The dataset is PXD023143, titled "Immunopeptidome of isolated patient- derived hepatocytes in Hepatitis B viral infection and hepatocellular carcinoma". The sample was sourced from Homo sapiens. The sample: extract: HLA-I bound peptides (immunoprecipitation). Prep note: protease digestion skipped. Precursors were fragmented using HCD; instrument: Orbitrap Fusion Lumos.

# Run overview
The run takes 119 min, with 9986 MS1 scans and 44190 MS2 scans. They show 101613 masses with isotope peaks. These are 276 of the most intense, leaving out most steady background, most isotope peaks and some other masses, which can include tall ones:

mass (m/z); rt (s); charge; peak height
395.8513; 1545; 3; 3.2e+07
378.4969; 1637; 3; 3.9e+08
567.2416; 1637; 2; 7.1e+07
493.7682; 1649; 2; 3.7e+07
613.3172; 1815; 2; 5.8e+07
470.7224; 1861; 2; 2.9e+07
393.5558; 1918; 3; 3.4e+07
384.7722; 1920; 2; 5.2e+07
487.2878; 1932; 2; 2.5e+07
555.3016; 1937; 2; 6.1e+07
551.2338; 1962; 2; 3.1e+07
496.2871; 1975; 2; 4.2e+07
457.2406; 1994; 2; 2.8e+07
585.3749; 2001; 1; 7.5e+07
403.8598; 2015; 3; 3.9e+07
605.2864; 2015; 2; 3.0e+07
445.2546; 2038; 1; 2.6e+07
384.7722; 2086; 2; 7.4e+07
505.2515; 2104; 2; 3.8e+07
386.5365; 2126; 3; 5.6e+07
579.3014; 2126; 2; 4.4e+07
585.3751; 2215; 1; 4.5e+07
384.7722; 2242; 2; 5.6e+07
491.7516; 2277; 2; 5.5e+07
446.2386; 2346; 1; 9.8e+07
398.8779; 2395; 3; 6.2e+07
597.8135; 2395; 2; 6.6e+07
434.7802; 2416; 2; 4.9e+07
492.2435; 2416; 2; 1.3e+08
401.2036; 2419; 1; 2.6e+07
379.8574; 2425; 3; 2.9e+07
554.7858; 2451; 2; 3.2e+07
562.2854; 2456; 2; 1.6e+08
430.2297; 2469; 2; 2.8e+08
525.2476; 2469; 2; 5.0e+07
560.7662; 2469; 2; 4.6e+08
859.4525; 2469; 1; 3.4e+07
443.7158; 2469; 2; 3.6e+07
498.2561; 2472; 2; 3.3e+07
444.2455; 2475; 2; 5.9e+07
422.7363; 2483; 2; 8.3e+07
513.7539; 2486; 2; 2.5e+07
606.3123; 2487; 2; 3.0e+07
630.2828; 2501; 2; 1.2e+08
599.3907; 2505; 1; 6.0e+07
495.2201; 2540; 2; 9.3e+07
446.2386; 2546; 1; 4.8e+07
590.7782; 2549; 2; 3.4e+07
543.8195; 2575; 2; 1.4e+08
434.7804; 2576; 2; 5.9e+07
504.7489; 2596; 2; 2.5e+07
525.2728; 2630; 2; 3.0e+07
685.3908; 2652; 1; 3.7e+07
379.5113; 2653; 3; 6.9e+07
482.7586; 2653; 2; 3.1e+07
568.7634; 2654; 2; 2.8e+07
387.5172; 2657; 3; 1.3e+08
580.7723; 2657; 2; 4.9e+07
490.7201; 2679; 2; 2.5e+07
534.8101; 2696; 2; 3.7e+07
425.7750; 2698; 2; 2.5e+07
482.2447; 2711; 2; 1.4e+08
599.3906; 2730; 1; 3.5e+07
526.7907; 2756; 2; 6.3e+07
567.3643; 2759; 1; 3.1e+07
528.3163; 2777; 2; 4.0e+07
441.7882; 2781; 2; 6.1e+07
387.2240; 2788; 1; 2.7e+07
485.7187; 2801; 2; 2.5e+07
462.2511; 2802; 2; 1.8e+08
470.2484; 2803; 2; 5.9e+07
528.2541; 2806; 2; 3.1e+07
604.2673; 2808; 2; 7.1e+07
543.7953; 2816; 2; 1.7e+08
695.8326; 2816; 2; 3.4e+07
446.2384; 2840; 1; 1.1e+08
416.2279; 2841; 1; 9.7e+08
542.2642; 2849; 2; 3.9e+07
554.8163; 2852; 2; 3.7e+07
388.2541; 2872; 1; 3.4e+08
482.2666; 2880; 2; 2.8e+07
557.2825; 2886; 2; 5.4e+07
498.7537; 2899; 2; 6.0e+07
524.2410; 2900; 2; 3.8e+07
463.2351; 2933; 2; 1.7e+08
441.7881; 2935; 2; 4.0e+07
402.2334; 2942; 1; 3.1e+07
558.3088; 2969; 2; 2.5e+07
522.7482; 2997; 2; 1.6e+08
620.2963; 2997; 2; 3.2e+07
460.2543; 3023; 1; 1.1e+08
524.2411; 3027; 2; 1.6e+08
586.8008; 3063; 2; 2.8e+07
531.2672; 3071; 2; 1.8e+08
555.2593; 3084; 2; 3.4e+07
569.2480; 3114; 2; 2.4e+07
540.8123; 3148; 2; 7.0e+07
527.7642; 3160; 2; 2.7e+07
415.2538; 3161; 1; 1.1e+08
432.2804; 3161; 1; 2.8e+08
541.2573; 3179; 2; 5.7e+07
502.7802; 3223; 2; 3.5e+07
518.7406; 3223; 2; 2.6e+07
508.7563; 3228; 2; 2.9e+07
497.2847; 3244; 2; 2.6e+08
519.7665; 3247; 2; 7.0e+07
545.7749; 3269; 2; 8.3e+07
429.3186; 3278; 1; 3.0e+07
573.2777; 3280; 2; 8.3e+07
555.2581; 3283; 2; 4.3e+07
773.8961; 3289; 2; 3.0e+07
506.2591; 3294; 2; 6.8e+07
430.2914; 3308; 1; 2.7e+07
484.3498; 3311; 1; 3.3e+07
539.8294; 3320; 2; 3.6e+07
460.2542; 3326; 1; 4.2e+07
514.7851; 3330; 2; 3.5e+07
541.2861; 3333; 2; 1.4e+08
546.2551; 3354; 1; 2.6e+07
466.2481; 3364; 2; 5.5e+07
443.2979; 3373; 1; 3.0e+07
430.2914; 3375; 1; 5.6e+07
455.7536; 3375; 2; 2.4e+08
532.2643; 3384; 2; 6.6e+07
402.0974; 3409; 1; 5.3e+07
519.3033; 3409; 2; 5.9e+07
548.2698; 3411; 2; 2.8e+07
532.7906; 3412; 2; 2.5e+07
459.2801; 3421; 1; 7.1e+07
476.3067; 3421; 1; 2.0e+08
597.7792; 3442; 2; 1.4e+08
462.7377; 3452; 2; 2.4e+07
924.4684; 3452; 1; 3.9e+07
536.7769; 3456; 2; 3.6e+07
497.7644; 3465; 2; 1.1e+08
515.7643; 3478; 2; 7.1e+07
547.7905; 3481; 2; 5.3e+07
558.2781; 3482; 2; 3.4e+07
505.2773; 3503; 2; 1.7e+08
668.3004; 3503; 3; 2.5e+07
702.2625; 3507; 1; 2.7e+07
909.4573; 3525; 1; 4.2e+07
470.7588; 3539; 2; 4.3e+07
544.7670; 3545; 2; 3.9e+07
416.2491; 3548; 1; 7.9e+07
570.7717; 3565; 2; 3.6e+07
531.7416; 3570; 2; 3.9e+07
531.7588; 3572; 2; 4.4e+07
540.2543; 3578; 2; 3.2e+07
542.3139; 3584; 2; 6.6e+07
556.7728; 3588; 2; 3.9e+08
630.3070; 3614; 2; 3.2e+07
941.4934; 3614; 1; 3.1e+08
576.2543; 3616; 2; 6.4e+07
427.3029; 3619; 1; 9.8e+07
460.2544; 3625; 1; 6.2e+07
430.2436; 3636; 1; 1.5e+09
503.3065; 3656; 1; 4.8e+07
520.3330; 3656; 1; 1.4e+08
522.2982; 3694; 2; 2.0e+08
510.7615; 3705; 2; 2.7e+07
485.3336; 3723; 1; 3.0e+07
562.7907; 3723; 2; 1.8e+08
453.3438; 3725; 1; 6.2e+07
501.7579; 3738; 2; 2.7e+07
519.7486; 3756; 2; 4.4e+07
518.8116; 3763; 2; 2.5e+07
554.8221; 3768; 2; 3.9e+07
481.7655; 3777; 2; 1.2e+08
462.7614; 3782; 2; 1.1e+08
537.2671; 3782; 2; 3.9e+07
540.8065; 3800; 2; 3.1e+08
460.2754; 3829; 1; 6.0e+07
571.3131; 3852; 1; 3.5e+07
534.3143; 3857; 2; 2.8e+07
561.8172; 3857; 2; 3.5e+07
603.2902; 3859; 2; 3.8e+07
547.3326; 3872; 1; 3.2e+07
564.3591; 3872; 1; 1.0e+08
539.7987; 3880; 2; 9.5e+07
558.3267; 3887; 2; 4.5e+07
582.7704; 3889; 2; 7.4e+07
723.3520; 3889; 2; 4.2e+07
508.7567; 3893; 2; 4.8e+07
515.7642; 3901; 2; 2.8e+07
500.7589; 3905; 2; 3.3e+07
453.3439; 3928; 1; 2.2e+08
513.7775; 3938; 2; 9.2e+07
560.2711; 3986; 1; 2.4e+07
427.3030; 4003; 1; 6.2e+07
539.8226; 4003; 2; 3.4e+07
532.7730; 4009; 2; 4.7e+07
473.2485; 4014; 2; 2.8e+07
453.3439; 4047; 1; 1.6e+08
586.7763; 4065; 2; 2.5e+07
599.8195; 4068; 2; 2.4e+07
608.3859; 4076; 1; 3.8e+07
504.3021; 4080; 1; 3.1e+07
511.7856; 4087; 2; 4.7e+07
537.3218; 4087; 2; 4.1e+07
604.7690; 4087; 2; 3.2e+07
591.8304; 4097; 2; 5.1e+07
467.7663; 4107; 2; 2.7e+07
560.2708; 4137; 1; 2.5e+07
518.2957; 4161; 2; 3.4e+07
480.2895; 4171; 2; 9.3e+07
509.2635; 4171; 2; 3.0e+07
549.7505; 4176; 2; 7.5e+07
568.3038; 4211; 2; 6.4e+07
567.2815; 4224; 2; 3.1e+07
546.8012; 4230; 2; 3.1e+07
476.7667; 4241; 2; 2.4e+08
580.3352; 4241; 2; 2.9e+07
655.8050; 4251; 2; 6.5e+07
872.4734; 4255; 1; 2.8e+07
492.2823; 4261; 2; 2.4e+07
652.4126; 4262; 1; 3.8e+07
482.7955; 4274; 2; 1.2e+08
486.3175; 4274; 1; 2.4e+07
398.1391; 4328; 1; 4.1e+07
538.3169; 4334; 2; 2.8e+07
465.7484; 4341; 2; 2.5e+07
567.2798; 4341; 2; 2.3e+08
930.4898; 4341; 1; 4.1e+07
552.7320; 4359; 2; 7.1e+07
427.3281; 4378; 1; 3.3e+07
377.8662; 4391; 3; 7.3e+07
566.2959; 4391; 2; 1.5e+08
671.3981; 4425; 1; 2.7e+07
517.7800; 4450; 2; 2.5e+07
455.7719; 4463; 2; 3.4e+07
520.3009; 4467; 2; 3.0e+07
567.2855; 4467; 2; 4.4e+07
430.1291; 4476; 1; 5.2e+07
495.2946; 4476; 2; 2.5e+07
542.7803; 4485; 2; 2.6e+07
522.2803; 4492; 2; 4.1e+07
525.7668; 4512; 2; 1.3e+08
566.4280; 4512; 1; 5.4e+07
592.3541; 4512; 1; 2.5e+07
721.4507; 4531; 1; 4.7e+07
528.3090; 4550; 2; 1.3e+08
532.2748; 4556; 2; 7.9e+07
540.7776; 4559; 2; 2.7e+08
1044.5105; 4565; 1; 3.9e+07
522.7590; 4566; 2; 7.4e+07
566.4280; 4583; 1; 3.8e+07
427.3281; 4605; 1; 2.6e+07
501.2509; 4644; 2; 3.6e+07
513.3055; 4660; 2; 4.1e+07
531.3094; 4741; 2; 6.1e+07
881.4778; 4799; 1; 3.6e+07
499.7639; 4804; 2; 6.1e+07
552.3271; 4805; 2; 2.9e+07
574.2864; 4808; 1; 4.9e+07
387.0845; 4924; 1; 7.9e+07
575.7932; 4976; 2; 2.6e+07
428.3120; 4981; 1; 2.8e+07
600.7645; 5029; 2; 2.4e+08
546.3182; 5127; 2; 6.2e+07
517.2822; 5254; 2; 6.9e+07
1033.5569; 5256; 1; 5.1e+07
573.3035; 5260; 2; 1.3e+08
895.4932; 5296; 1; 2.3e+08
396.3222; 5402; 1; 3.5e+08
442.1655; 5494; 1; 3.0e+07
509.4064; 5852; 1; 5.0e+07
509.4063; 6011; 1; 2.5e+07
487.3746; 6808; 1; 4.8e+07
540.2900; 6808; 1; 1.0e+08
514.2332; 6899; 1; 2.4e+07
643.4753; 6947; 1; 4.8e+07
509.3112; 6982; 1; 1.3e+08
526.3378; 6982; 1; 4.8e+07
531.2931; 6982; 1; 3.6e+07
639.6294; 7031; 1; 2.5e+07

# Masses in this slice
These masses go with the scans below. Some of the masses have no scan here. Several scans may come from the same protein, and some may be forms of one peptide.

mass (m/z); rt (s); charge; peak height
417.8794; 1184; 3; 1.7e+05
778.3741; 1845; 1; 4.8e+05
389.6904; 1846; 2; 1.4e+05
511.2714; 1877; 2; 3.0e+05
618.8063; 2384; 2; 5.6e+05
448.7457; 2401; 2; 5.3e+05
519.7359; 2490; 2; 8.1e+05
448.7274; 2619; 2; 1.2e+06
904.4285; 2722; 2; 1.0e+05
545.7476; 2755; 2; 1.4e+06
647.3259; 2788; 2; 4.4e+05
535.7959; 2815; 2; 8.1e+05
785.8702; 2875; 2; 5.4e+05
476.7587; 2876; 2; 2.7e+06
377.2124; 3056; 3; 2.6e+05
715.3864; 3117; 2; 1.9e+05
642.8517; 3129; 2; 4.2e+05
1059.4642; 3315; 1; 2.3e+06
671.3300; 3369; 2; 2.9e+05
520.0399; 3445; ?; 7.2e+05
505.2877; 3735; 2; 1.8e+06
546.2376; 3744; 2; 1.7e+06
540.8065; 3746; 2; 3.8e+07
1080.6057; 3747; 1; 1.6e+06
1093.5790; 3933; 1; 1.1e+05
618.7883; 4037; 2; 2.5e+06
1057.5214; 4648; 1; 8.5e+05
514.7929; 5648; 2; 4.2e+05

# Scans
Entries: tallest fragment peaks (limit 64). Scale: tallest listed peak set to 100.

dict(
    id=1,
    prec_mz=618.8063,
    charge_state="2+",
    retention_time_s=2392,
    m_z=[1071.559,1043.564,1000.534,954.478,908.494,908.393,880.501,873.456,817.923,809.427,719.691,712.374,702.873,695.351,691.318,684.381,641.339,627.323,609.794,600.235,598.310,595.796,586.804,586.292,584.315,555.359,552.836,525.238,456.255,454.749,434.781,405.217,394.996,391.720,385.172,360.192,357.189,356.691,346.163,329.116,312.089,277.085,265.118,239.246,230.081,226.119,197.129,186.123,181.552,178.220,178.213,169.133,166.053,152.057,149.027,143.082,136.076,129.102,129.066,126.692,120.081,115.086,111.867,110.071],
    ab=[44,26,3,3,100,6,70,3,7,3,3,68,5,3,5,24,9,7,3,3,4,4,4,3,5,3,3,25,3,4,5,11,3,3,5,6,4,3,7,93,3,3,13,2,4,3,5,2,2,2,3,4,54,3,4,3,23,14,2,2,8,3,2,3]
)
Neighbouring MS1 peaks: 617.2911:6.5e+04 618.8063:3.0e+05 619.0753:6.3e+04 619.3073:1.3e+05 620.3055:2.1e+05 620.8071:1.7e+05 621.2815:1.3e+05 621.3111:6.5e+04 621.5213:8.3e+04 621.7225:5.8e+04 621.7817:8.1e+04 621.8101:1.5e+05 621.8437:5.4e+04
Ion assignments: y1 +M(ox) at 166.053 | y2 +Y at 329.116 | y4 +PV at 525.238 | b3 +AER at 357.189 | b4 +V at 456.255 | b6 +GA at 584.315 | b7 +G at 641.339 | b8 +A at 712.374 | b8 2+ at 356.691 | b9 +P at 809.427 | b9 2+ at 405.217 | b10 +V at 908.494 | b10 2+ at 454.749 | b11 +Y at 1071.559 | y2-CH4SO at 265.118 | b8-NH3 at 695.351 | a8 at 684.381 | a10 at 880.501 | a11 at 1043.564 | precursor-CH4SO 2+ at 586.804 | internal GA at 129.066 | internal PV-CO at 169.133 | internal PV at 197.129 | internal GAP at 226.119 | internal PVY at 360.192 | imm(Y) at 136.076
Assignment: AERVGAGAPVYM(ox)
Estimated confidence: 99%
Protein: Histone H2A type 2-A (H2AC18, Q6FI13) (or a close relative)

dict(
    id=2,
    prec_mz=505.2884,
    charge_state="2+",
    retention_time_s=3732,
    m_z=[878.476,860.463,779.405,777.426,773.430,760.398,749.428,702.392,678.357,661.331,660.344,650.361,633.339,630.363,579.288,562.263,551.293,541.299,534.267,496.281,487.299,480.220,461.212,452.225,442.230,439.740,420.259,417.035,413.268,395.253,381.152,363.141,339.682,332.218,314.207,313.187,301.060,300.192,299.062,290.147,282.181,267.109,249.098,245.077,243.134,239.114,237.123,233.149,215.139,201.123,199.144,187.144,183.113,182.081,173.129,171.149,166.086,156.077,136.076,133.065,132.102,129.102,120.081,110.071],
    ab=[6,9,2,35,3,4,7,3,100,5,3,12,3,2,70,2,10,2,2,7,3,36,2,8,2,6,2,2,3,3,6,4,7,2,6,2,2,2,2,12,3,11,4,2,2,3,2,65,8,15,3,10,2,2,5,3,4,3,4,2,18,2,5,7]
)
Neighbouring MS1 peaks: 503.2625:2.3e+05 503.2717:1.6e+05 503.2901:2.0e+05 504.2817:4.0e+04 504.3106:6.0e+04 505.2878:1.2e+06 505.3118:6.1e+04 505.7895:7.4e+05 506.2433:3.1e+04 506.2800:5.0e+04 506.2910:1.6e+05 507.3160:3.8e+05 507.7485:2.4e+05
Ion assignments: y1 +I at 132.102 | y2 +T at 233.149 | y3 +V at 332.218 | b2 +HE at 267.109 | b3 +N at 381.152 | b4 +V at 480.220 | b5 +V at 579.288 | b5 2+ at 290.147 | b6 +V at 678.357 | b6 2+ at 339.682 | b7 +V at 777.426 | b8 +T at 878.476 | b8 2+ at 439.740 | y2-H2O at 215.139 | y3-H2O at 314.207 | b2-H2O at 249.098 | b3-H2O at 363.141 | b5-NH3 at 562.263 | b6-H2O at 660.344 | b6-NH3 at 661.331 | b7-NH3 at 760.398 | b8-H2O at 860.463 | a2 at 239.114 | a4 at 452.225 | a5 at 551.293 | a6 at 650.361 | a7 at 749.428 | precursor-H2O 2+ at 496.281 | internal VV-CO at 171.149 | internal VT-CO at 173.129 | internal VT-H2O at 183.113 | internal VV at 199.144 | internal VT at 201.123 | internal VVT-H2O at 282.181 | internal VVT at 300.192 | internal NVV at 313.187 | internal ENVV at 442.230 | imm(H) at 110.071
Assignment: HENVVVVTI
Estimated confidence: 99%
Protein: Liver carboxylesterase 1 (CES1, P23141) (or a close relative)

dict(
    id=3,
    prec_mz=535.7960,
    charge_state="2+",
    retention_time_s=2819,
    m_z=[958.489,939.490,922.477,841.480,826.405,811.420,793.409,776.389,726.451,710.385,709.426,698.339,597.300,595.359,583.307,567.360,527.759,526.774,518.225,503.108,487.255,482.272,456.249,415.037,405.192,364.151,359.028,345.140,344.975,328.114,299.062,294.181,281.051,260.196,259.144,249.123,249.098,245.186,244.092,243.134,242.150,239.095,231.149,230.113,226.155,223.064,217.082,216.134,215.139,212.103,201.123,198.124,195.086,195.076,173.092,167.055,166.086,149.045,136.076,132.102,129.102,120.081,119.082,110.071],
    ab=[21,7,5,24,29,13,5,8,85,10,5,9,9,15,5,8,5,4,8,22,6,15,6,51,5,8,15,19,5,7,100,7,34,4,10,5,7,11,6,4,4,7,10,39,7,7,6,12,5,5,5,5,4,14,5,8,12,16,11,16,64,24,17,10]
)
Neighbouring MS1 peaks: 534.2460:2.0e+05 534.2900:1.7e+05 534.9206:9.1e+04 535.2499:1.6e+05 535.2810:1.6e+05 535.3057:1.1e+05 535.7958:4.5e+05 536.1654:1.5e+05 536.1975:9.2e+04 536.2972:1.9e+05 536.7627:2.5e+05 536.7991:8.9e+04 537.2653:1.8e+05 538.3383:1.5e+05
Ion assignments: y1 +L at 132.102 | y2 +L at 245.186 | y7 at 726.451 | y8 +D at 841.480 | b2 +TQ at 230.113 | b3 +D at 345.140 | b8 at 826.405 | b9 +L at 939.490 | y7-NH3 at 709.426 | b2-H2O at 212.103 | b3-NH3 at 328.114 | b8-NH3 2+ at 405.192 | internal PKAGQ at 482.272 | internal PKAGQL at 595.359
Assignment: TQDPKAGQLL
Estimated confidence: 65%
Also possible: TQDPKAGQLI, probability 30%
These differ only by I and L, which have the same mass.
Protein: Liver carboxylesterase 1 (CES1, P23141) (or a close relative)

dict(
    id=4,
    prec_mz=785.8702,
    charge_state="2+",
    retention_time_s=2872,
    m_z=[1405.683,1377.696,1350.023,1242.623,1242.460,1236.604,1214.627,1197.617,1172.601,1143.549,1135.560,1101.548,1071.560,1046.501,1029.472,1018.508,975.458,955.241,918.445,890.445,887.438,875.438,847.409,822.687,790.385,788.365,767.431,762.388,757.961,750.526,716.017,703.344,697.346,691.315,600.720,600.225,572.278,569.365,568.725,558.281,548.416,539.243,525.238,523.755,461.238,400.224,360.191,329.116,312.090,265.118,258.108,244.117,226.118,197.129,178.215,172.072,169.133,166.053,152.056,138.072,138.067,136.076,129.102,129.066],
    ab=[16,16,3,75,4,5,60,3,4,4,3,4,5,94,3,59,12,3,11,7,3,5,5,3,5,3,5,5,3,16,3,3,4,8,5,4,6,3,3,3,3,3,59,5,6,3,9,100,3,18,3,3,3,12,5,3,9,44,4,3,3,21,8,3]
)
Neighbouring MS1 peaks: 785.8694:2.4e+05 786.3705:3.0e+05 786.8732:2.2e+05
Against scan 1, the neutral mass is about 334.13 Da heavier. Shared peaks include scan 1's y1, y2 and y4. Shifted by that mass: scan 1's b3 to 691.315 (b6 here), b4 to 790.385 (b7 here), b6 to 918.445 (b9 here), b7 to 975.458 (b10 here), b8 to 1046.501 (b11 here).
Ion assignments: y1 +M(ox) at 166.053 | y2 +Y at 329.116 | y4 +PV at 525.238 | y12 at 1236.604 | b2 +GN at 172.072 | b6 at 691.315 | b7 +V at 790.385 | b8 +G at 847.409 | b9 +A at 918.445 | b10 +G at 975.458 | b11 +A at 1046.501 | b11 2+ at 523.755 | b12 +P at 1143.549 | b12 2+ at 572.278 | b13 +V at 1242.623 | b14 +Y at 1405.683 | b14 2+ at 703.344 | y2-CH4SO at 265.118 | y4-CH4SO at 461.238 | y12-CH4SO at 1172.601 | b11-NH3 at 1029.472 | a7 at 762.388 | a9 at 890.445 | a11 at 1018.508 | a13 at 1214.627 | a14 at 1377.696 | internal GA at 129.066 | internal PV-CO at 169.133 | internal PV at 197.129 | internal GAP at 226.118 | internal PVY at 360.191 | imm(Y) at 136.076
Assignment: GNYAERVGAGAPVYM(ox)
Estimated confidence: 98%
Protein: Histone H2A type 2-A (H2AC18, Q6FI13) (or a close relative)

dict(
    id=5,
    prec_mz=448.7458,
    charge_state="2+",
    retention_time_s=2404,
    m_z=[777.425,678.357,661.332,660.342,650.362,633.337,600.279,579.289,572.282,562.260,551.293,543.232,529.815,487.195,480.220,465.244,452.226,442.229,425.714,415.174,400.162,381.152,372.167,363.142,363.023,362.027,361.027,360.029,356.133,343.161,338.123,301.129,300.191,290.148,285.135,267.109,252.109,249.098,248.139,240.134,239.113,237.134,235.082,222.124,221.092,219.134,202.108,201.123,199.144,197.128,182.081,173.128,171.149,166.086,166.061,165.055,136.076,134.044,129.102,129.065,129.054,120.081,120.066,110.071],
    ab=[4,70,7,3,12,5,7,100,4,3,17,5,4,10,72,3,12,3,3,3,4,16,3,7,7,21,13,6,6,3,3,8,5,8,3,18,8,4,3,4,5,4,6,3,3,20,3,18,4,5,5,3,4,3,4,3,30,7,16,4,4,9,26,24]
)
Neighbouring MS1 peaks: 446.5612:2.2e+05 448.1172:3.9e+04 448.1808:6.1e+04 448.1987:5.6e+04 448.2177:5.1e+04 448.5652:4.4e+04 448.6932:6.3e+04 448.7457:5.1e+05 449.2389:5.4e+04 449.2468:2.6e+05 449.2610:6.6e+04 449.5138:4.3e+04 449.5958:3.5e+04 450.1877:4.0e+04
Against scan 2, the neutral mass is about 113.09 Da lighter. Recurring here: that scan's b2, b3, b4, b5, b5 2+, b6 and b7. Moved by the same mass: scan 2's y2 to 120.066 (y1 here), y3 to 219.134 (y2 here).
Ion assignments: y1 +T at 120.066 | y2 +V at 219.134 | b2 +HE at 267.109 | b3 +N at 381.152 | b4 +V at 480.220 | b5 +V at 579.289 | b5 2+ at 290.148 | b6 +V at 678.357 | b7 +V at 777.425 | y2-H2O at 201.123 | y3-H2O at 300.191 | b2-H2O at 249.098 | b3-H2O at 363.142 | b5-NH3 at 562.260 | b6-H2O at 660.342 | b6-NH3 at 661.332 | a2 at 239.113 | a4 at 452.226 | a5 at 551.293 | a6 at 650.362 | internal VV-CO at 171.149 | internal VV at 199.144 | internal ENV at 343.161 | internal ENVV at 442.229 | imm(H) at 110.071
Assignment: HENVVVVT
Estimated confidence: 99%
Protein: Liver carboxylesterase 1 (CES1, P23141) (or a close relative)

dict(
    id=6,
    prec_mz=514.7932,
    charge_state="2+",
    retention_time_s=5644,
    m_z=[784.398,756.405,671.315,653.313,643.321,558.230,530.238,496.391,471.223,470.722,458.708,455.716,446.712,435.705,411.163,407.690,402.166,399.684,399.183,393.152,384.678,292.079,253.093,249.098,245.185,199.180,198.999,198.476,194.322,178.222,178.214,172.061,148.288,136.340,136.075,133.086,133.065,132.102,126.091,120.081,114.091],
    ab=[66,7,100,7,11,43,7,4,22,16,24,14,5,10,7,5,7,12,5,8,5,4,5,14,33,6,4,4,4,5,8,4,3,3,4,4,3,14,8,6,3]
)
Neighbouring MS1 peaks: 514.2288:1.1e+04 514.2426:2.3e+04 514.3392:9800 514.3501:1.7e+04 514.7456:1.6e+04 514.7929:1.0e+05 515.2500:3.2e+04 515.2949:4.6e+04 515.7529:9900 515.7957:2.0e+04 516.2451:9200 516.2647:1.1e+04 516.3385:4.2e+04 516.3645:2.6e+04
Ion assignments: y1 +L at 132.102 | y2 +L at 245.185 | b2 +DH at 253.093 | b4 +SA at 411.163 | b5 +F at 558.230 | b6 +I at 671.315 | b7 +I at 784.398 | y1-H2O at 114.091 | b4-H2O at 393.152 | a5 at 530.238 | a6 at 643.321 | a7 at 756.405 | imm(F) at 120.081
Assignment: DHSAFIILL
Estimated confidence: 99%
Protein: TIR domain-containing adapter molecule 1 (TICAM1, Q8IUC6)

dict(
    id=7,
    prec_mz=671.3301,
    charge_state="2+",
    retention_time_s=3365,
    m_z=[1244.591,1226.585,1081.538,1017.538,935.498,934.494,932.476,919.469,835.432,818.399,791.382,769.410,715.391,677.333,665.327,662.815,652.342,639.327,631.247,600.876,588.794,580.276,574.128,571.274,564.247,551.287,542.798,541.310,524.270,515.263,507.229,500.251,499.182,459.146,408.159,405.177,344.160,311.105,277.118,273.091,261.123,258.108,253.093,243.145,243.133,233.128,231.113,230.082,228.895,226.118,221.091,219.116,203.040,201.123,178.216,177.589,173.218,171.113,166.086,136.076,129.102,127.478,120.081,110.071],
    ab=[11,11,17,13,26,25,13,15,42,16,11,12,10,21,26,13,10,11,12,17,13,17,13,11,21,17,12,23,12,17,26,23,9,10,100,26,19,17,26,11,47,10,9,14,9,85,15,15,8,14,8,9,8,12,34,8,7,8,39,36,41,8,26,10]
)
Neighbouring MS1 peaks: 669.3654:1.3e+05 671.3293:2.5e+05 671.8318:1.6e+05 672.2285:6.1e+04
Ion assignments: y1 +F at 166.086 | y4 +KQE at 551.287 | y5 +N at 665.327 | y7 +GI at 835.432 | y8 +V at 934.494 | y9 +M(ox) at 1081.538 | y10 +Y at 1244.591 | b2 +PY at 261.123 | b3 +M(ox) at 408.159 | b4 +V at 507.229 | b5 +G at 564.247 | b6 +I at 677.333 | b7 +N at 791.382 | b8 +K at 919.469 | b9 2+ +Q at 524.270 | b10 2+ +E at 588.794 | y2-H2O at 277.118 | y3-H2O at 405.177 | y7-NH3 at 818.399 | y9-CH4SO at 1017.538 | y10-H2O at 1226.585 | b3-CH4SO at 344.160 | b5-CH4SO at 500.251 | b9-H2O 2+ at 515.263 | b10-NH3 2+ at 580.276 | a2 at 233.128 | precursor-CH4SO 2+ at 639.327 | precursor-NH3 2+ at 662.815 | internal GI at 171.113 | internal NK at 243.145 | internal QE at 258.108 | internal YM(ox) at 311.105 | imm(F) at 120.081 | imm(Y) at 136.076 | y8 M+1 at 935.498
Assignment: PYM(ox)VGINKQEF
Estimated confidence: 99%
Protein: Liver carboxylesterase 1 (CES1, P23141)

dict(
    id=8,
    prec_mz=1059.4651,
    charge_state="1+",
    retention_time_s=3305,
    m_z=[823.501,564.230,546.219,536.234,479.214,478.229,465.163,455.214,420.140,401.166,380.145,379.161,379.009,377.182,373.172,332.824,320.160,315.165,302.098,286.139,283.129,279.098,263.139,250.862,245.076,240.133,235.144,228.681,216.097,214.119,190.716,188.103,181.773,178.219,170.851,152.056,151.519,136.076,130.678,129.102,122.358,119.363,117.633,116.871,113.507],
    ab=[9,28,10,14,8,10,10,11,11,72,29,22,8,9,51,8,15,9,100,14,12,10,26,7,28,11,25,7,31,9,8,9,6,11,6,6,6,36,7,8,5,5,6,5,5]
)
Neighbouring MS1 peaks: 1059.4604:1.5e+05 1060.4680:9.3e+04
Ion assignments: y2 +TY at 283.129 | b2 +DE at 245.076 | b3 +G at 302.098 | b4 +V at 401.166 | b5 +Y at 564.230 | y3-H2O at 379.161 | y4-H2O at 478.229 | y4-NH3 at 479.214 | b5-H2O at 546.219 | a4 at 373.172 | a5 at 536.234 | internal NT-CO at 188.103 | internal VN at 214.119 | internal NT at 216.097 | internal VY-CO at 235.144 | internal VY at 263.139 | internal EGV at 286.139 | internal VNT at 315.165 | internal GVY at 320.160 | internal YVN at 377.182 | imm(Y) at 136.076
Assignment: DEGVYVNTY
Estimated confidence: 99%
Protein: Misshapen-like kinase 1 (MINK1, Q8N4C8) (or a close relative)

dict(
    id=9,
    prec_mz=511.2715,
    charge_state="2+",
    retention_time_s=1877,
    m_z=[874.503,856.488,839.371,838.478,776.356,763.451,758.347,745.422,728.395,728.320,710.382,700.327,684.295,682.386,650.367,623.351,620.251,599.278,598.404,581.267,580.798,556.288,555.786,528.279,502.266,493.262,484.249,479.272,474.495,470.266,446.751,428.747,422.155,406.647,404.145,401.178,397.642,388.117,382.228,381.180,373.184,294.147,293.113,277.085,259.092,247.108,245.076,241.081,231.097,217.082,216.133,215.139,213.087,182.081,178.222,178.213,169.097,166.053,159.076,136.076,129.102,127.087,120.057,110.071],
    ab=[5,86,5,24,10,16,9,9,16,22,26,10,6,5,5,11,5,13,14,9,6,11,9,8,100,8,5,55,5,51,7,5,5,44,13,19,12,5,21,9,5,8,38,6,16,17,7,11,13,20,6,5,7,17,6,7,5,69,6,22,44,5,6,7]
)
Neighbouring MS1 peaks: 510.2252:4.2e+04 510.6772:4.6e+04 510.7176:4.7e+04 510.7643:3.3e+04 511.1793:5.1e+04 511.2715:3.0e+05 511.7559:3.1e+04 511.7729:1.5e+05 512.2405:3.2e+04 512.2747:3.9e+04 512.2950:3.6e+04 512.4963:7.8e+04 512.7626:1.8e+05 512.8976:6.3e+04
Ion assignments: y1 +M(ox) at 166.053 | y2 +K at 294.147 | y3 +S at 381.180 | y5 +RL at 650.367 | y6 +I at 763.451 | y6 2+ at 382.228 | y7 2+ +E at 446.751 | b2 +EE at 259.092 | b4 +IR at 528.279 | b6 +LS at 728.395 | b7 +K at 856.488 | b7 2+ at 428.747 | b2-H2O at 241.081 | b5-H2O at 623.351 | b6-H2O at 710.382 | b7-H2O at 838.478 | a2 at 231.097 | precursor-CH4SO 2+ at 479.272 | precursor-H2O 2+ at 502.266 | internal SK at 216.133
Assignment: EEIRLSKM(ox)
Estimated confidence: 99%
Protein: Liver carboxylesterase 1 (CES1, P23141)

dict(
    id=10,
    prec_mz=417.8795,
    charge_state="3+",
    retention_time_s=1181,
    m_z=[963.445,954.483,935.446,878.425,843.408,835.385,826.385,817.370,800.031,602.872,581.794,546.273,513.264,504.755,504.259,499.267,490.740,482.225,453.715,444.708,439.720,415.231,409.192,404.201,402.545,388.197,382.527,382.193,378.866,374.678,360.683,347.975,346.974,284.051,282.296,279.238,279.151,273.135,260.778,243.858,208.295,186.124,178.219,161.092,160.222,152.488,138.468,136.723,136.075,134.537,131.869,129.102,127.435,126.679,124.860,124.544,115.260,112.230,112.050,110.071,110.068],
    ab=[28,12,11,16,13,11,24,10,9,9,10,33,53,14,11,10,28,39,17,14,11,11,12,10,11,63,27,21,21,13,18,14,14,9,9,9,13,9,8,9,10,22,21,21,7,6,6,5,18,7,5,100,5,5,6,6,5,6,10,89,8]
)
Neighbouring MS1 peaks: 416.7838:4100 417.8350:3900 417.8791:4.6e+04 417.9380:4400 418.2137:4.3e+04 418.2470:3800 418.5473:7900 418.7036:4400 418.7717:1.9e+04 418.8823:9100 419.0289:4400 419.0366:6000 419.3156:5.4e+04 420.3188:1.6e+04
Ion assignments: y2 +AA at 161.092 | b5 2+ at 374.678 | b6 +S at 835.385 | b7 2+ +A at 453.715 | b8 +G at 963.445 | b8 2+ at 482.225 | b9 2+ +K at 546.273 | b10 2+ +A at 581.794 | b6-H2O at 817.370 | b6-H2O 2+ at 409.192 | b7-H2O 2+ at 444.708 | a2 at 273.135 | a8 at 935.446 | imm(H) at 110.071 | imm(Y) at 136.075
Assignment: HYRQYSAGKAA
Estimated confidence: 99%
Protein: Carbamoyl-phosphate synthase [ammonia], mitochondrial (CPS1, P31327)

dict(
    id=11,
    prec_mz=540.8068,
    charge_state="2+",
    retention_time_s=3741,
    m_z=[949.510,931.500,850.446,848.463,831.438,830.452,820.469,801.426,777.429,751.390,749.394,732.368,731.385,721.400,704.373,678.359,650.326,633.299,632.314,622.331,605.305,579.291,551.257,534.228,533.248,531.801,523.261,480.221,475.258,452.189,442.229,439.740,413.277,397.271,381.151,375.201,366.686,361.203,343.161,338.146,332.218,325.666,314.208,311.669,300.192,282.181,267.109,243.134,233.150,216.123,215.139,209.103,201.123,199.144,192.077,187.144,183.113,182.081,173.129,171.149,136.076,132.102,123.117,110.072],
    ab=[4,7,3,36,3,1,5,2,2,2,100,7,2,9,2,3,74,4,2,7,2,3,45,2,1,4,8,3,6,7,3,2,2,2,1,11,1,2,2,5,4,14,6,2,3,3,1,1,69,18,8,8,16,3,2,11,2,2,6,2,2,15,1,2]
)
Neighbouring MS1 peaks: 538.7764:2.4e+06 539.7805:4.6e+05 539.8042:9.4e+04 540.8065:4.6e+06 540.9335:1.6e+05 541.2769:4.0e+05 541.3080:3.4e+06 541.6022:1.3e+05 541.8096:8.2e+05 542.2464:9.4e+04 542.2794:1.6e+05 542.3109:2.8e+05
Relative to scan 2, this peptide measures about 71.04 Da heavier. Recurring here: that scan's y1, y2 and y3. Shifted by that mass, divided by the ion's charge: scan 2's b2 to 338.146 (b3 here), b3 to 452.189 (b4 here), b4 to 551.257 (b5 here), b5 to 650.326 (b6 here), b5 2+ to 325.666 (b6 2+ here).
Ion assignments: y1 +I at 132.102 | y2 +T at 233.150 | y3 +V at 332.218 | b2 +AH at 209.103 | b3 +E at 338.146 | b4 +N at 452.189 | b5 +V at 551.257 | b6 +V at 650.326 | b6 2+ at 325.666 | b7 +V at 749.394 | b7 2+ at 375.201 | b8 +V at 848.463 | b9 +T at 949.510 | b9 2+ at 475.258 | y2-H2O at 215.139 | y3-H2O at 314.208 | y4-H2O at 413.277 | b5-H2O at 533.248 | b5-NH3 at 534.228 | b6-H2O at 632.314 | b6-NH3 at 633.299 | b7-H2O at 731.385 | b7-NH3 at 732.368 | b7-NH3 2+ at 366.686 | b8-H2O at 830.452 | b8-NH3 at 831.438 | b9-H2O at 931.500 | a5 at 523.261 | a6 at 622.331 | a7 at 721.400 | a8 at 820.469 | precursor-H2O 2+ at 531.801 | internal VV-CO at 171.149 | internal VT-CO at 173.129 | internal VT-H2O at 183.113 | internal VV at 199.144 | internal VT at 201.123 | internal HE at 267.109 | internal VVT-H2O at 282.181 | internal VVT at 300.192 | internal ENV at 343.161 | internal HEN at 381.151 | internal ENVV at 442.229 | internal HENV at 480.221 | imm(H) at 110.072
Assignment: AHENVVVVTI
Estimated confidence: 99%
Protein: Liver carboxylesterase 1 (CES1, P23141) (or a close relative)

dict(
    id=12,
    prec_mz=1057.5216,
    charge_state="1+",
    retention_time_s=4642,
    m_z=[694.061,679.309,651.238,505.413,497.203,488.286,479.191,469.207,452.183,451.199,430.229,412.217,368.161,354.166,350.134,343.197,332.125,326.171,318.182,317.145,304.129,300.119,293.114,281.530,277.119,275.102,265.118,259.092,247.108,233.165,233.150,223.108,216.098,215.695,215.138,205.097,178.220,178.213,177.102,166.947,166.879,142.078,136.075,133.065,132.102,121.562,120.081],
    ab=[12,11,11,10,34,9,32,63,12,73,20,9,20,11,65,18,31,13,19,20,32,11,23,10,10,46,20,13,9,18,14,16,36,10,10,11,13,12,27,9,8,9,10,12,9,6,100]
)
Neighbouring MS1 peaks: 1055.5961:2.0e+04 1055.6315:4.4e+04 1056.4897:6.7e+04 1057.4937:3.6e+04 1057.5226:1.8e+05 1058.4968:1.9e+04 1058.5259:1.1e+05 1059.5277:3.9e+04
Ion assignments: y1 +L at 132.102 | y2 +T at 233.150 | b2 +EY at 293.114 | b3 +G at 350.134 | b4 +F at 497.203 | y2-H2O at 215.138 | y3-H2O at 343.197 | y4-H2O at 430.229 | b4-H2O at 479.191 | b6-H2O at 679.309 | a2 at 265.118 | a4 at 469.207 | internal SQT at 317.145 | internal GFI at 318.182 | internal YGF at 368.161 | imm(F) at 120.081 | imm(Y) at 136.075
Assignment: EYGFISQTL
Estimated confidence: 99%
Protein: Transmembrane and coiled-coil domain protein 3 (TMCC3, Q9ULS5)

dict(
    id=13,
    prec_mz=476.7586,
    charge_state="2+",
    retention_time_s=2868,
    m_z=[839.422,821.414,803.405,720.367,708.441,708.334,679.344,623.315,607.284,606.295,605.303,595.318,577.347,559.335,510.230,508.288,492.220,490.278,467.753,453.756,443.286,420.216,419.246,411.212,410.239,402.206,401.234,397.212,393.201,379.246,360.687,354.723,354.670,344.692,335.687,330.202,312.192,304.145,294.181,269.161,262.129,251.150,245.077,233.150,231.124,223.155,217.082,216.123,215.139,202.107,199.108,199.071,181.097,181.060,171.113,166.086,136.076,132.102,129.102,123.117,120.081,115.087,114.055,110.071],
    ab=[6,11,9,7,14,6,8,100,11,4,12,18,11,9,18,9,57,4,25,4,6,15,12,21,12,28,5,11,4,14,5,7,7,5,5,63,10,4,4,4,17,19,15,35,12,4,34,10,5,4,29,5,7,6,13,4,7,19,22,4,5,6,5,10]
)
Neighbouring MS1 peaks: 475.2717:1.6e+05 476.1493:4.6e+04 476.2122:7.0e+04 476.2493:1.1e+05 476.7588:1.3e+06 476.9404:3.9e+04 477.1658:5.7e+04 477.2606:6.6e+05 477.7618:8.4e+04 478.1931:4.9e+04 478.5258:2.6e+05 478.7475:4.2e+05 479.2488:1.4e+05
Ion assignments: y1 +L at 132.102 | y2 +T at 233.150 | y3 +P at 330.202 | y4 +L at 443.286 | y6 +KH at 708.441 | y6 2+ at 354.723 | y7 2+ +E at 419.246 | b2 +DE at 245.077 | b4 +KH at 510.230 | b5 +L at 623.315 | b6 +P at 720.367 | b6 2+ at 360.687 | b7 +T at 821.414 | b7 2+ at 411.212 | y2-H2O at 215.139 | y3-H2O at 312.192 | y7-H2O 2+ at 410.239 | b4-H2O at 492.220 | b5-H2O at 605.303 | b5-NH3 at 606.295 | b7-H2O at 803.405 | b7-H2O 2+ at 402.206 | a2 at 217.082 | a5 at 595.318 | precursor-H2O 2+ at 467.753 | internal PT-CO at 171.113 | internal PT-H2O at 181.097 | internal PT at 199.108 | internal HL-CO at 223.155 | internal HL at 251.150 | internal KHL at 379.246 | internal EKHL at 508.288 | imm(H) at 110.071
Assignment: DEKHLPTL
Estimated confidence: 99%
Protein: Carbamoyl-phosphate synthase [ammonia], mitochondrial (CPS1, P31327)

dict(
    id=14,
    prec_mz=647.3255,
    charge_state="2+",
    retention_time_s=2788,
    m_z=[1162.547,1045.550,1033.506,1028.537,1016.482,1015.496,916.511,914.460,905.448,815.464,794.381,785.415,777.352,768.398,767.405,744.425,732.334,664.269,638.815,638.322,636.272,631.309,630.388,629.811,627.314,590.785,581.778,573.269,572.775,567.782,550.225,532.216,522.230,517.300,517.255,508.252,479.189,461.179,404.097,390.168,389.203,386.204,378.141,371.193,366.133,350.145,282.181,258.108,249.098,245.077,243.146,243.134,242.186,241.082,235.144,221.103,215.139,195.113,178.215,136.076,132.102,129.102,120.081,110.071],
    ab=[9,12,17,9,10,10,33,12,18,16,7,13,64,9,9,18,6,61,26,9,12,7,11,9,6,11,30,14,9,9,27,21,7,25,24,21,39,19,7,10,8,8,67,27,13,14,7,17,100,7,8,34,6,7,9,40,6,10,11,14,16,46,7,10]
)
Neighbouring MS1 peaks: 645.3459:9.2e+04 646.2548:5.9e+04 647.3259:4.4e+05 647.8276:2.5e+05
Ion assignments: y1 +L at 132.102 | y3 +QE at 389.203 | y4 +K at 517.300 | y5 +L at 630.388 | y6 +N at 744.425 | y7 +A at 815.464 | y8 +T at 916.511 | y9 +E at 1045.550 | b2 +(pyro)-QH at 249.098 | b3 +E at 378.141 | b4 +T at 479.189 | b5 +A at 550.225 | b6 +N at 664.269 | b7 +L at 777.352 | b8 +K at 905.448 | b9 +Q at 1033.506 | b9 2+ at 517.255 | b10 +E at 1162.547 | b10 2+ at 581.778 | y2-H2O at 243.134 | y3-H2O at 371.193 | b4-H2O at 461.179 | b5-H2O at 532.216 | b9-H2O at 1015.496 | b9-NH3 at 1016.482 | b9-H2O 2+ at 508.252 | b10-H2O 2+ at 572.775 | b10-NH3 2+ at 573.269 | a2 at 221.103 | a3 at 350.145 | a5 at 522.230 | a6 at 636.272 | precursor-H2O 2+ at 638.322 | precursor-NH3 2+ at 638.815 | internal LK at 242.186 | internal QE at 258.108 | internal KQE at 386.204 | imm(H) at 110.071
Assignment: (pyro)-QHETANLKQEL
Estimated confidence: 99%
Protein: Transmembrane and coiled-coil domain protein 3 (TMCC3, Q9ULS5)

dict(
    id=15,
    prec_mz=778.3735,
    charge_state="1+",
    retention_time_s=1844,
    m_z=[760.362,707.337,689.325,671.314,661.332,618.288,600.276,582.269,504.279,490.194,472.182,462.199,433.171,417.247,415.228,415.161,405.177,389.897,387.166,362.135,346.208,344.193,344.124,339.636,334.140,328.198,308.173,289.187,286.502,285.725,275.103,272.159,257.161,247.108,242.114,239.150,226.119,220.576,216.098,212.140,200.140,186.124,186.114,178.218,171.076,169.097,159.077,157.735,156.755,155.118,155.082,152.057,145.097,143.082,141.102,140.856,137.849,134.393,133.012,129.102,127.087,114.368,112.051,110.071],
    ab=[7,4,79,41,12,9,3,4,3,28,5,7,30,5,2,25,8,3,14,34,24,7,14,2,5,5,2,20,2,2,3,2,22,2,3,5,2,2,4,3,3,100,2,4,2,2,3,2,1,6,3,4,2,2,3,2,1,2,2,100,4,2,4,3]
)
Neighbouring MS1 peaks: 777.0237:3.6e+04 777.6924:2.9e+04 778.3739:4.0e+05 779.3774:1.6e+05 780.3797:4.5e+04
Ion assignments: y3 +KAA at 289.187 | y4 +G at 346.208 | y5 +A at 417.247 | y6 +S at 504.279 | b2 +(pyro)-QY at 275.103 | b3 +S at 362.135 | b4 +A at 433.171 | b5 +G at 490.194 | b6 +K at 618.288 | b7 +A at 689.325 | y2-H2O at 143.082 | y4-H2O at 328.198 | b4-H2O at 415.161 | b5-H2O at 472.182 | b6-H2O at 600.276 | b7-H2O at 671.314 | a2 at 247.108 | a3 at 334.140 | a4 at 405.177 | a5 at 462.199 | a7 at 661.332 | precursor-H2O at 760.362 | internal SA at 159.077 | internal GK at 186.124 | internal KA at 200.140 | internal SAG at 216.098 | internal AGK at 257.161 | internal SAGK at 344.193
Assignment: (pyro)-QYSAGKAA
Estimated confidence: 99%
Protein: Carbamoyl-phosphate synthase [ammonia], mitochondrial (CPS1, P31327)

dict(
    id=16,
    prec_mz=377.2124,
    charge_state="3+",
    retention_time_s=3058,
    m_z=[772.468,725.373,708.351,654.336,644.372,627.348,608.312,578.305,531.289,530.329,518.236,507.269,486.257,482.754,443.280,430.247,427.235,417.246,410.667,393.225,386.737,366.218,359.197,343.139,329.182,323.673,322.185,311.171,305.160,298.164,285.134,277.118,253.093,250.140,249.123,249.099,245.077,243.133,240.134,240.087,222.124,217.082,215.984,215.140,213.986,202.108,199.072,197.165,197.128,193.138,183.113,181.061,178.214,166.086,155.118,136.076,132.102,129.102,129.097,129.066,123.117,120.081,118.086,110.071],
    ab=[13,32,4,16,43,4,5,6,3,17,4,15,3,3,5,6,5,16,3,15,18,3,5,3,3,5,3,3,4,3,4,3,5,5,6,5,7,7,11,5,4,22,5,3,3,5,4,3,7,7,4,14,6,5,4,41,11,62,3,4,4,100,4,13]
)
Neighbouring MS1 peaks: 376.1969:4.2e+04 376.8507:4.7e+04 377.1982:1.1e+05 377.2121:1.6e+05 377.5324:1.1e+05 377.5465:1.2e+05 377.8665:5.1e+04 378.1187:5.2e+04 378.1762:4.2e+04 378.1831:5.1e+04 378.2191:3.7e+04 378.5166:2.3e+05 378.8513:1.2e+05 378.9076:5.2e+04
Ion assignments: y1 +L at 132.102 | y3 +RE at 417.246 | y4 +L at 530.329 | y5 +N at 644.372 | y6 +K at 772.468 | y6 2+ at 386.737 | y7 2+ +I at 443.280 | b2 +DE at 245.077 | b4 +IK at 486.257 | y2-H2O at 243.133 | y5-NH3 at 627.348 | a2 at 217.082
Assignment: DEIKNLREL
Estimated confidence: 98%
Protein: LON peptidase N-terminal domain and RING finger protein 1 (LONRF1, Q17RB8)

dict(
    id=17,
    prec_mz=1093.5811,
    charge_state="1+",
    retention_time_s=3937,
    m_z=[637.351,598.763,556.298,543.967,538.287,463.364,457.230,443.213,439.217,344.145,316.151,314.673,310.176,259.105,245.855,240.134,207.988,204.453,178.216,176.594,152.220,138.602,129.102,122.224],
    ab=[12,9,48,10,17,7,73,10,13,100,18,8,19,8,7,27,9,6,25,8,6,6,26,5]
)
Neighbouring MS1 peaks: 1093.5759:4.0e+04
Ion assignments: y2 +KY at 310.176 | y3 +E at 439.217 | y4 +V at 538.287 | y5 +V at 637.351 | b3 +DDL at 344.145 | b4 +L at 457.230 | b5 +V at 556.298 | a3 at 316.151
Assignment: DDLLVVEKY
Estimated confidence: 99%
Protein: Myoferlin (MYOF, Q9NZM1)

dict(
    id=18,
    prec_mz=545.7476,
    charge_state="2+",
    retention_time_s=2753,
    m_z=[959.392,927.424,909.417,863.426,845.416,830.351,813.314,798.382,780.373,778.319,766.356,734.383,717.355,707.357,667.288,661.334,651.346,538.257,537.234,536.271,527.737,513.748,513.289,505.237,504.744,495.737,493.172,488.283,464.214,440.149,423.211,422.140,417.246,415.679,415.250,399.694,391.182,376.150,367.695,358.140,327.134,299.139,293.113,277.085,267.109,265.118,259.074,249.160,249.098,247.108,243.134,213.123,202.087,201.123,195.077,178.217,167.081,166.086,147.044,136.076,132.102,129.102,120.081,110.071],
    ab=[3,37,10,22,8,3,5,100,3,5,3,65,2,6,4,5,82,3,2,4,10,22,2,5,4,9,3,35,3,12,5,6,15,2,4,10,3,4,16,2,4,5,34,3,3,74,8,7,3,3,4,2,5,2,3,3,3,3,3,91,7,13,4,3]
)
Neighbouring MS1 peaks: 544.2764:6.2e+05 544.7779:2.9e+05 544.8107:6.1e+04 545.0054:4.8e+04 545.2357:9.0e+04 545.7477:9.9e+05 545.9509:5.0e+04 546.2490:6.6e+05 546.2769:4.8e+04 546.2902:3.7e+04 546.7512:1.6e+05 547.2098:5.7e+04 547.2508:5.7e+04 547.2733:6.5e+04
Ion assignments: y1 +L at 132.102 | y3 +RE at 417.246 | y4 +A at 488.283 | y5 +Y at 651.346 | y6 +M(ox) at 798.382 | y6 2+ at 399.694 | y7 +E at 927.424 | y7 2+ at 464.214 | b2 +YE at 293.113 | b3 +M(ox) at 440.149 | b6 +YAR at 830.351 | b6 2+ at 415.679 | b7 +E at 959.392 | y2-H2O at 243.134 | y6-CH4SO at 734.383 | y6-H2O at 780.373 | y6-CH4SO 2+ at 367.695 | y6-NH3 2+ at 391.182 | y7-CH4SO at 863.426 | y7-H2O at 909.417 | b3-CH4SO at 376.150 | b3-H2O at 422.140 | b6-CH4SO at 766.356 | a2 at 265.118 | precursor-CH4SO 2+ at 513.748 | precursor-NH3 2+ at 537.234 | internal EM(ox)-H2O at 259.074 | internal EM(ox) at 277.085 | imm(Y) at 136.076
Assignment: YEM(ox)YAREL
Estimated confidence: 99%
Protein: Beta-ureidopropionase (UPB1, Q9UBR1)

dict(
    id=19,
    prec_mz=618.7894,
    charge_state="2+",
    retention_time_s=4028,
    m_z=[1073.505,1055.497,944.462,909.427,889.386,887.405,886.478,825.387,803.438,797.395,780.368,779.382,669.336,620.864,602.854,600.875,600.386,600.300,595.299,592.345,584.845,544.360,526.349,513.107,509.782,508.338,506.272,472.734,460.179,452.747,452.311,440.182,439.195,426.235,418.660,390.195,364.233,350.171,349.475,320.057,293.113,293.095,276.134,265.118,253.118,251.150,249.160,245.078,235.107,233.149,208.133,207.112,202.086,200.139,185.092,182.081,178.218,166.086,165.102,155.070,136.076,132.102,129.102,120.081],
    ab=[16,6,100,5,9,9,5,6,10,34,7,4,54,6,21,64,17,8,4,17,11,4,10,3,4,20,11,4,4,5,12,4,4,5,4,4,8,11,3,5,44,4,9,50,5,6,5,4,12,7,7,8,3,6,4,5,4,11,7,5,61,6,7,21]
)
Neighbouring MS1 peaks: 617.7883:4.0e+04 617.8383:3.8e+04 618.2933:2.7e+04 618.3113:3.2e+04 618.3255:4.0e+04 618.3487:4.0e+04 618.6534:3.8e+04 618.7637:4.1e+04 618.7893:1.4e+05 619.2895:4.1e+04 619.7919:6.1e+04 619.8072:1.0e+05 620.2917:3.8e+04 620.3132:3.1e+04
Ion assignments: y1 +F at 166.086 | y2 +S at 253.118 | y3 +P at 350.171 | y4 +R at 506.272 | y5 +Y at 669.336 | y6 +Q at 797.395 | y7 +F at 944.462 | y7 2+ at 472.734 | y8 +E at 1073.505 | b2 +YE at 293.113 | b3 +F at 440.182 | b6 +QYR at 887.405 | y2-H2O at 235.107 | y6-H2O at 779.382 | y6-NH3 at 780.368 | y6-H2O 2+ at 390.195 | y8-H2O at 1055.497 | a2 at 265.118 | internal PS at 185.092 | internal FQ at 276.134 | internal FQY at 439.195 | internal FQYR at 595.299 | imm(F) at 120.081 | imm(Y) at 136.076
Assignment: YEFQYRPSF
Estimated confidence: 99%
Protein: Liver carboxylesterase 1 (CES1, P23141)

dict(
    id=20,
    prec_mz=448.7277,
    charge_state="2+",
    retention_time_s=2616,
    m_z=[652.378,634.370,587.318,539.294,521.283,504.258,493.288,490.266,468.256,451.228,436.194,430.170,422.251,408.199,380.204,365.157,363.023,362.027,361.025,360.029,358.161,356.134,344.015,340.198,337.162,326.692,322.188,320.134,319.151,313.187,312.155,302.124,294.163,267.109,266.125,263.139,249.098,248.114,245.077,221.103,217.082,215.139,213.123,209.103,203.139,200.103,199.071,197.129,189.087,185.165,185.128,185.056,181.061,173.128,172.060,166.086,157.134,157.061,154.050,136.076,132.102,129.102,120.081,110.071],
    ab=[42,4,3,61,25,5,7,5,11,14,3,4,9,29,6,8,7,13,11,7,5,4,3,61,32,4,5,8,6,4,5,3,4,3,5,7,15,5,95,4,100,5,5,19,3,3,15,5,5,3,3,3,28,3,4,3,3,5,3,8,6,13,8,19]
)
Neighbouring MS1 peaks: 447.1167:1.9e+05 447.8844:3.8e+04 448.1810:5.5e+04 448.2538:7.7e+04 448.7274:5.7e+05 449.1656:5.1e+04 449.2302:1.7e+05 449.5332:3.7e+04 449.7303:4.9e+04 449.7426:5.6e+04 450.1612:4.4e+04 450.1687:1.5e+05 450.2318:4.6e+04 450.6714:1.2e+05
Ion assignments: y1 +L at 132.102 | y2 +A at 203.139 | y3 +H at 340.198 | y4 +Q at 468.256 | y5 +A at 539.294 | y6 +I at 652.378 | y6 2+ at 326.692 | b2 +DE at 245.077 | b3 +I at 358.161 | y2-H2O at 185.128 | y3-H2O at 322.188 | y4-NH3 at 451.228 | a2 at 217.082 | internal AQ at 200.103 | internal HA at 209.103 | internal QH at 266.125 | internal IAQ at 313.187 | internal AQH at 337.162 | internal AQHA at 408.199 | imm(H) at 110.071
Assignment: DEIAQHAL
Estimated confidence: 99%
Protein: Mitochondrial disaggregase (CLPB, Q9H078)

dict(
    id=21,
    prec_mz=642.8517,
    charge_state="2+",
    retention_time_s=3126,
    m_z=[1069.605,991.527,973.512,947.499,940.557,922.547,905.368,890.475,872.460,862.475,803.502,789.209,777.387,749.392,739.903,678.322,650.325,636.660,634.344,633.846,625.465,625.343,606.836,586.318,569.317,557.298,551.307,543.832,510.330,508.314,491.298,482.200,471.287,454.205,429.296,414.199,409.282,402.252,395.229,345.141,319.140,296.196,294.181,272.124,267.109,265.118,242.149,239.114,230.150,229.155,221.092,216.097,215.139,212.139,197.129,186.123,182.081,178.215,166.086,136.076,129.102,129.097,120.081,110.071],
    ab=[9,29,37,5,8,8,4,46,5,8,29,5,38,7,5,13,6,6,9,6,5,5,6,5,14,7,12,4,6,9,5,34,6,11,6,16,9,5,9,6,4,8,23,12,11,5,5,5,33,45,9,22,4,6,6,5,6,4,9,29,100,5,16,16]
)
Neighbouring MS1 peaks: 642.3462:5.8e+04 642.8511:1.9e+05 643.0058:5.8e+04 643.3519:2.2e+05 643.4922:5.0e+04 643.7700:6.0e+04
Ion assignments: y1 +F at 166.086 | y2 +K at 294.181 | y3 +T at 395.229 | y4 +L at 508.314 | y7 +PVV at 803.502 | y7 2+ at 402.252 | y8 +H at 940.557 | y9 +E at 1069.605 | b2 +SQ at 216.097 | b3 +E at 345.141 | b4 +H at 482.200 | b6 +PV at 678.322 | b7 +V at 777.387 | b8 +L at 890.475 | b9 +T at 991.527 | y8-H2O at 922.547 | b8-H2O at 872.460 | b9-H2O at 973.512 | b10-H2O 2+ at 551.307 | a4 at 454.205 | a6 at 650.325 | a7 at 749.392 | a8 at 862.475 | precursor-H2O 2+ at 633.846 | precursor-NH3 2+ at 634.344 | internal PV at 197.129 | internal TK-H2O at 212.139 | internal LT at 215.139 | internal TK at 230.150 | internal EH-CO at 239.114 | internal EH at 267.109 | internal PVV at 296.196 | internal PVVL at 409.282 | internal PVVLT at 510.330 | imm(H) at 110.071 | imm(F) at 120.081
Assignment: SQEHPVVLTKF
Estimated confidence: 99%
Protein: Carbamoyl-phosphate synthase [ammonia], mitochondrial (CPS1, P31327)

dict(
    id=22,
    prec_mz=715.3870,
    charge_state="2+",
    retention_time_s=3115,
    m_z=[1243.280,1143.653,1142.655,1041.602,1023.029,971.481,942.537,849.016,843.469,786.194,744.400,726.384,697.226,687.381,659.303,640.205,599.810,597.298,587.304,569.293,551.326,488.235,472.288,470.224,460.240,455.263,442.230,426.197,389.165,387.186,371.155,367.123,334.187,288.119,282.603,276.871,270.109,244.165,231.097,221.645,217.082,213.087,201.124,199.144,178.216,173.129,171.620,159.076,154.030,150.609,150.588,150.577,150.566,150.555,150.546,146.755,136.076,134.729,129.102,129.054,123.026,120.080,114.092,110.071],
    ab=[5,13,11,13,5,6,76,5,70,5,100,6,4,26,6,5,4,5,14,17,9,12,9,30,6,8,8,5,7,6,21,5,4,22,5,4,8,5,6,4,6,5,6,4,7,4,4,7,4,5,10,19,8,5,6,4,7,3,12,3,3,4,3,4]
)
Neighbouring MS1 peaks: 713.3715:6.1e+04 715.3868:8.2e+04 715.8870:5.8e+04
Ion assignments: y4 at 472.288 | y7 +GGT at 687.381 | y8 +G at 744.400 | y9 +V at 843.469 | y10 +V at 942.537 | y11 +V at 1041.602 | y12 +T at 1142.655 | b2 +TG at 159.076 | b3 +E at 288.119 | b4 +T at 389.165 | b5 +V at 488.235 | b6 +V at 587.304 | y1-H2O at 114.092 | y4-NH3 at 455.263 | y8-H2O at 726.384 | b3-H2O at 270.109 | b4-H2O at 371.155 | b5-H2O at 470.224 | b6-H2O at 569.293 | a5 at 460.240 | internal TV-CO at 173.129 | internal VV at 199.144 | internal TV at 201.124 | internal ET-H2O at 213.087 | internal ET at 231.097 | internal GETV at 387.186 | y12 M+1 at 1143.653
Assignment: TGETVVVGGGTPSRL
Estimated confidence: 99%
Protein: Dehydrogenase/reductase SDR family member 4 (DHRS4, Q9BTZ2)

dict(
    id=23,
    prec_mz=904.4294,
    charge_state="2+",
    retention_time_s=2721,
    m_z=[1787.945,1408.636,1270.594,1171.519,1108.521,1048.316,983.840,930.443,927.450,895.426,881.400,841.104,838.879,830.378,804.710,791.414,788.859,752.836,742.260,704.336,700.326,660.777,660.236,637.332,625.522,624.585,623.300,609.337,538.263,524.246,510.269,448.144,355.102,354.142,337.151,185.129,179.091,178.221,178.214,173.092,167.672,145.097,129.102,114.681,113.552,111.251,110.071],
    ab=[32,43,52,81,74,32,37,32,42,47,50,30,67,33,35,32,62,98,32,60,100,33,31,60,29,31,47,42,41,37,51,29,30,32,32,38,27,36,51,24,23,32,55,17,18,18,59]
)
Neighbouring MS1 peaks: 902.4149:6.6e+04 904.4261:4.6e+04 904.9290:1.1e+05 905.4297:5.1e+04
Ion assignments: y7 at 700.326 | y10 +AGV at 927.450 | y12 +ED at 1171.519 | y13 +V at 1270.594 | y14 2+ +H at 704.336 | b2 +AI at 185.129 | b5 +SEH at 538.263 | b6 +V at 637.332 | b8 +ED at 881.400 | b11 +AGV at 1108.521 | b12 2+ +H at 623.300 | b15 2+ +SGD at 752.836 | b17 2+ +AT at 838.879 | a5 at 510.269 | a6 at 609.337 | precursor-H2O 2+ at 895.426 | internal AT-CO at 145.097 | internal AT at 173.092 | internal SEH at 354.142 | imm(H) at 110.071
Assignment: AISEHVEDAGVHSGDATL
Estimated confidence: 99%
Protein: Carbamoyl-phosphate synthase [ammonia], mitochondrial (CPS1, P31327)

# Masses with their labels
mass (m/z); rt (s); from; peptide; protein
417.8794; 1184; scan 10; HYRQYSAGKAA; CPS1
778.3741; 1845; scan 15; (pyro)-QYSAGKAA; CPS1
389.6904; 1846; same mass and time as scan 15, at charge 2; (pyro)-QYSAGKAA; CPS1
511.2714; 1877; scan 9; EEIRLSKM(ox); CES1
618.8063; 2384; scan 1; AERVGAGAPVYM(ox); H2AC18 (or a close relative)
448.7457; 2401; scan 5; HENVVVVT; CES1 (or a close relative)
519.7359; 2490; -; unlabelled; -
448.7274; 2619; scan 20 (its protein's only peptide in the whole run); DEIAQHAL; CLPB (rests on one peptide)
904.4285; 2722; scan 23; AISEHVEDAGVHSGDATL; CPS1
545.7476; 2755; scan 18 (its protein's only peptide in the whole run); YEM(ox)YAREL; UPB1 (rests on one peptide)
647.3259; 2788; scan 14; (pyro)-QHETANLKQEL; TMCC3
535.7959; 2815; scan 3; TQDPKAGQLL (I or L uncertain); CES1 (or a close relative)
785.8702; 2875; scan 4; GNYAERVGAGAPVYM(ox); H2AC18 (or a close relative)
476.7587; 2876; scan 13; DEKHLPTL; CPS1
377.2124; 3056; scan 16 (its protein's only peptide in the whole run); DEIKNLREL; LONRF1 (rests on one peptide)
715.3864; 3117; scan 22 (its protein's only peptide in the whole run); TGETVVVGGGTPSRL; DHRS4 (rests on one peptide)
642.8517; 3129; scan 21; SQEHPVVLTKF; CPS1
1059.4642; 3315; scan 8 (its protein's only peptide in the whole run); DEGVYVNTY; MINK1 (or a close relative) (rests on one peptide)
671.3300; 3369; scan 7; PYM(ox)VGINKQEF; CES1
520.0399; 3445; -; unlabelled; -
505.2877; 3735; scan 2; HENVVVVTI; CES1 (or a close relative)
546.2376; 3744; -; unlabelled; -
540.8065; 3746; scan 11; AHENVVVVTI; CES1 (or a close relative)
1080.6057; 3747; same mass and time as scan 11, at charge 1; AHENVVVVTI; CES1 (or a close relative)
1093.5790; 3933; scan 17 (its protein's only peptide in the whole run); DDLLVVEKY; MYOF (rests on one peptide)
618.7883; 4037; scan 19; YEFQYRPSF; CES1
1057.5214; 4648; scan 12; EYGFISQTL; TMCC3
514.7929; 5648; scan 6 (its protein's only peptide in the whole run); DHSAFIILL; TICAM1 (rests on one peptide)

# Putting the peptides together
- Scans 1 and 4: 2 peptides of Histone H2A type 2-A (H2AC18, Q6FI13). These scans cover residues 38-52 of its 130 residues. Each could also come from a close relative.
- Scans 2, 3, 5, 7, 9, 11 and 19: 7 peptides of Liver carboxylesterase 1 (CES1, P23141). These scans cover residues 88-97, 159-168, 345-355, 447-455 and 488-495 of its 567 residues. 4 of the peptides could also come from a close relative.
- Scans 10, 13, 15, 21 and 23: 5 peptides of Carbamoyl-phosphate synthase [ammonia], mitochondrial (CPS1, P31327). These scans cover residues 1159-1169, 1191-1208, 1289-1296 and 1490-1500 of its 1500 residues.
- Scans 12 and 14: 2 peptides of Transmembrane and coiled-coil domain protein 3 (TMCC3, Q9ULS5). These scans cover residues 318-326 and 348-358 of its 477 residues.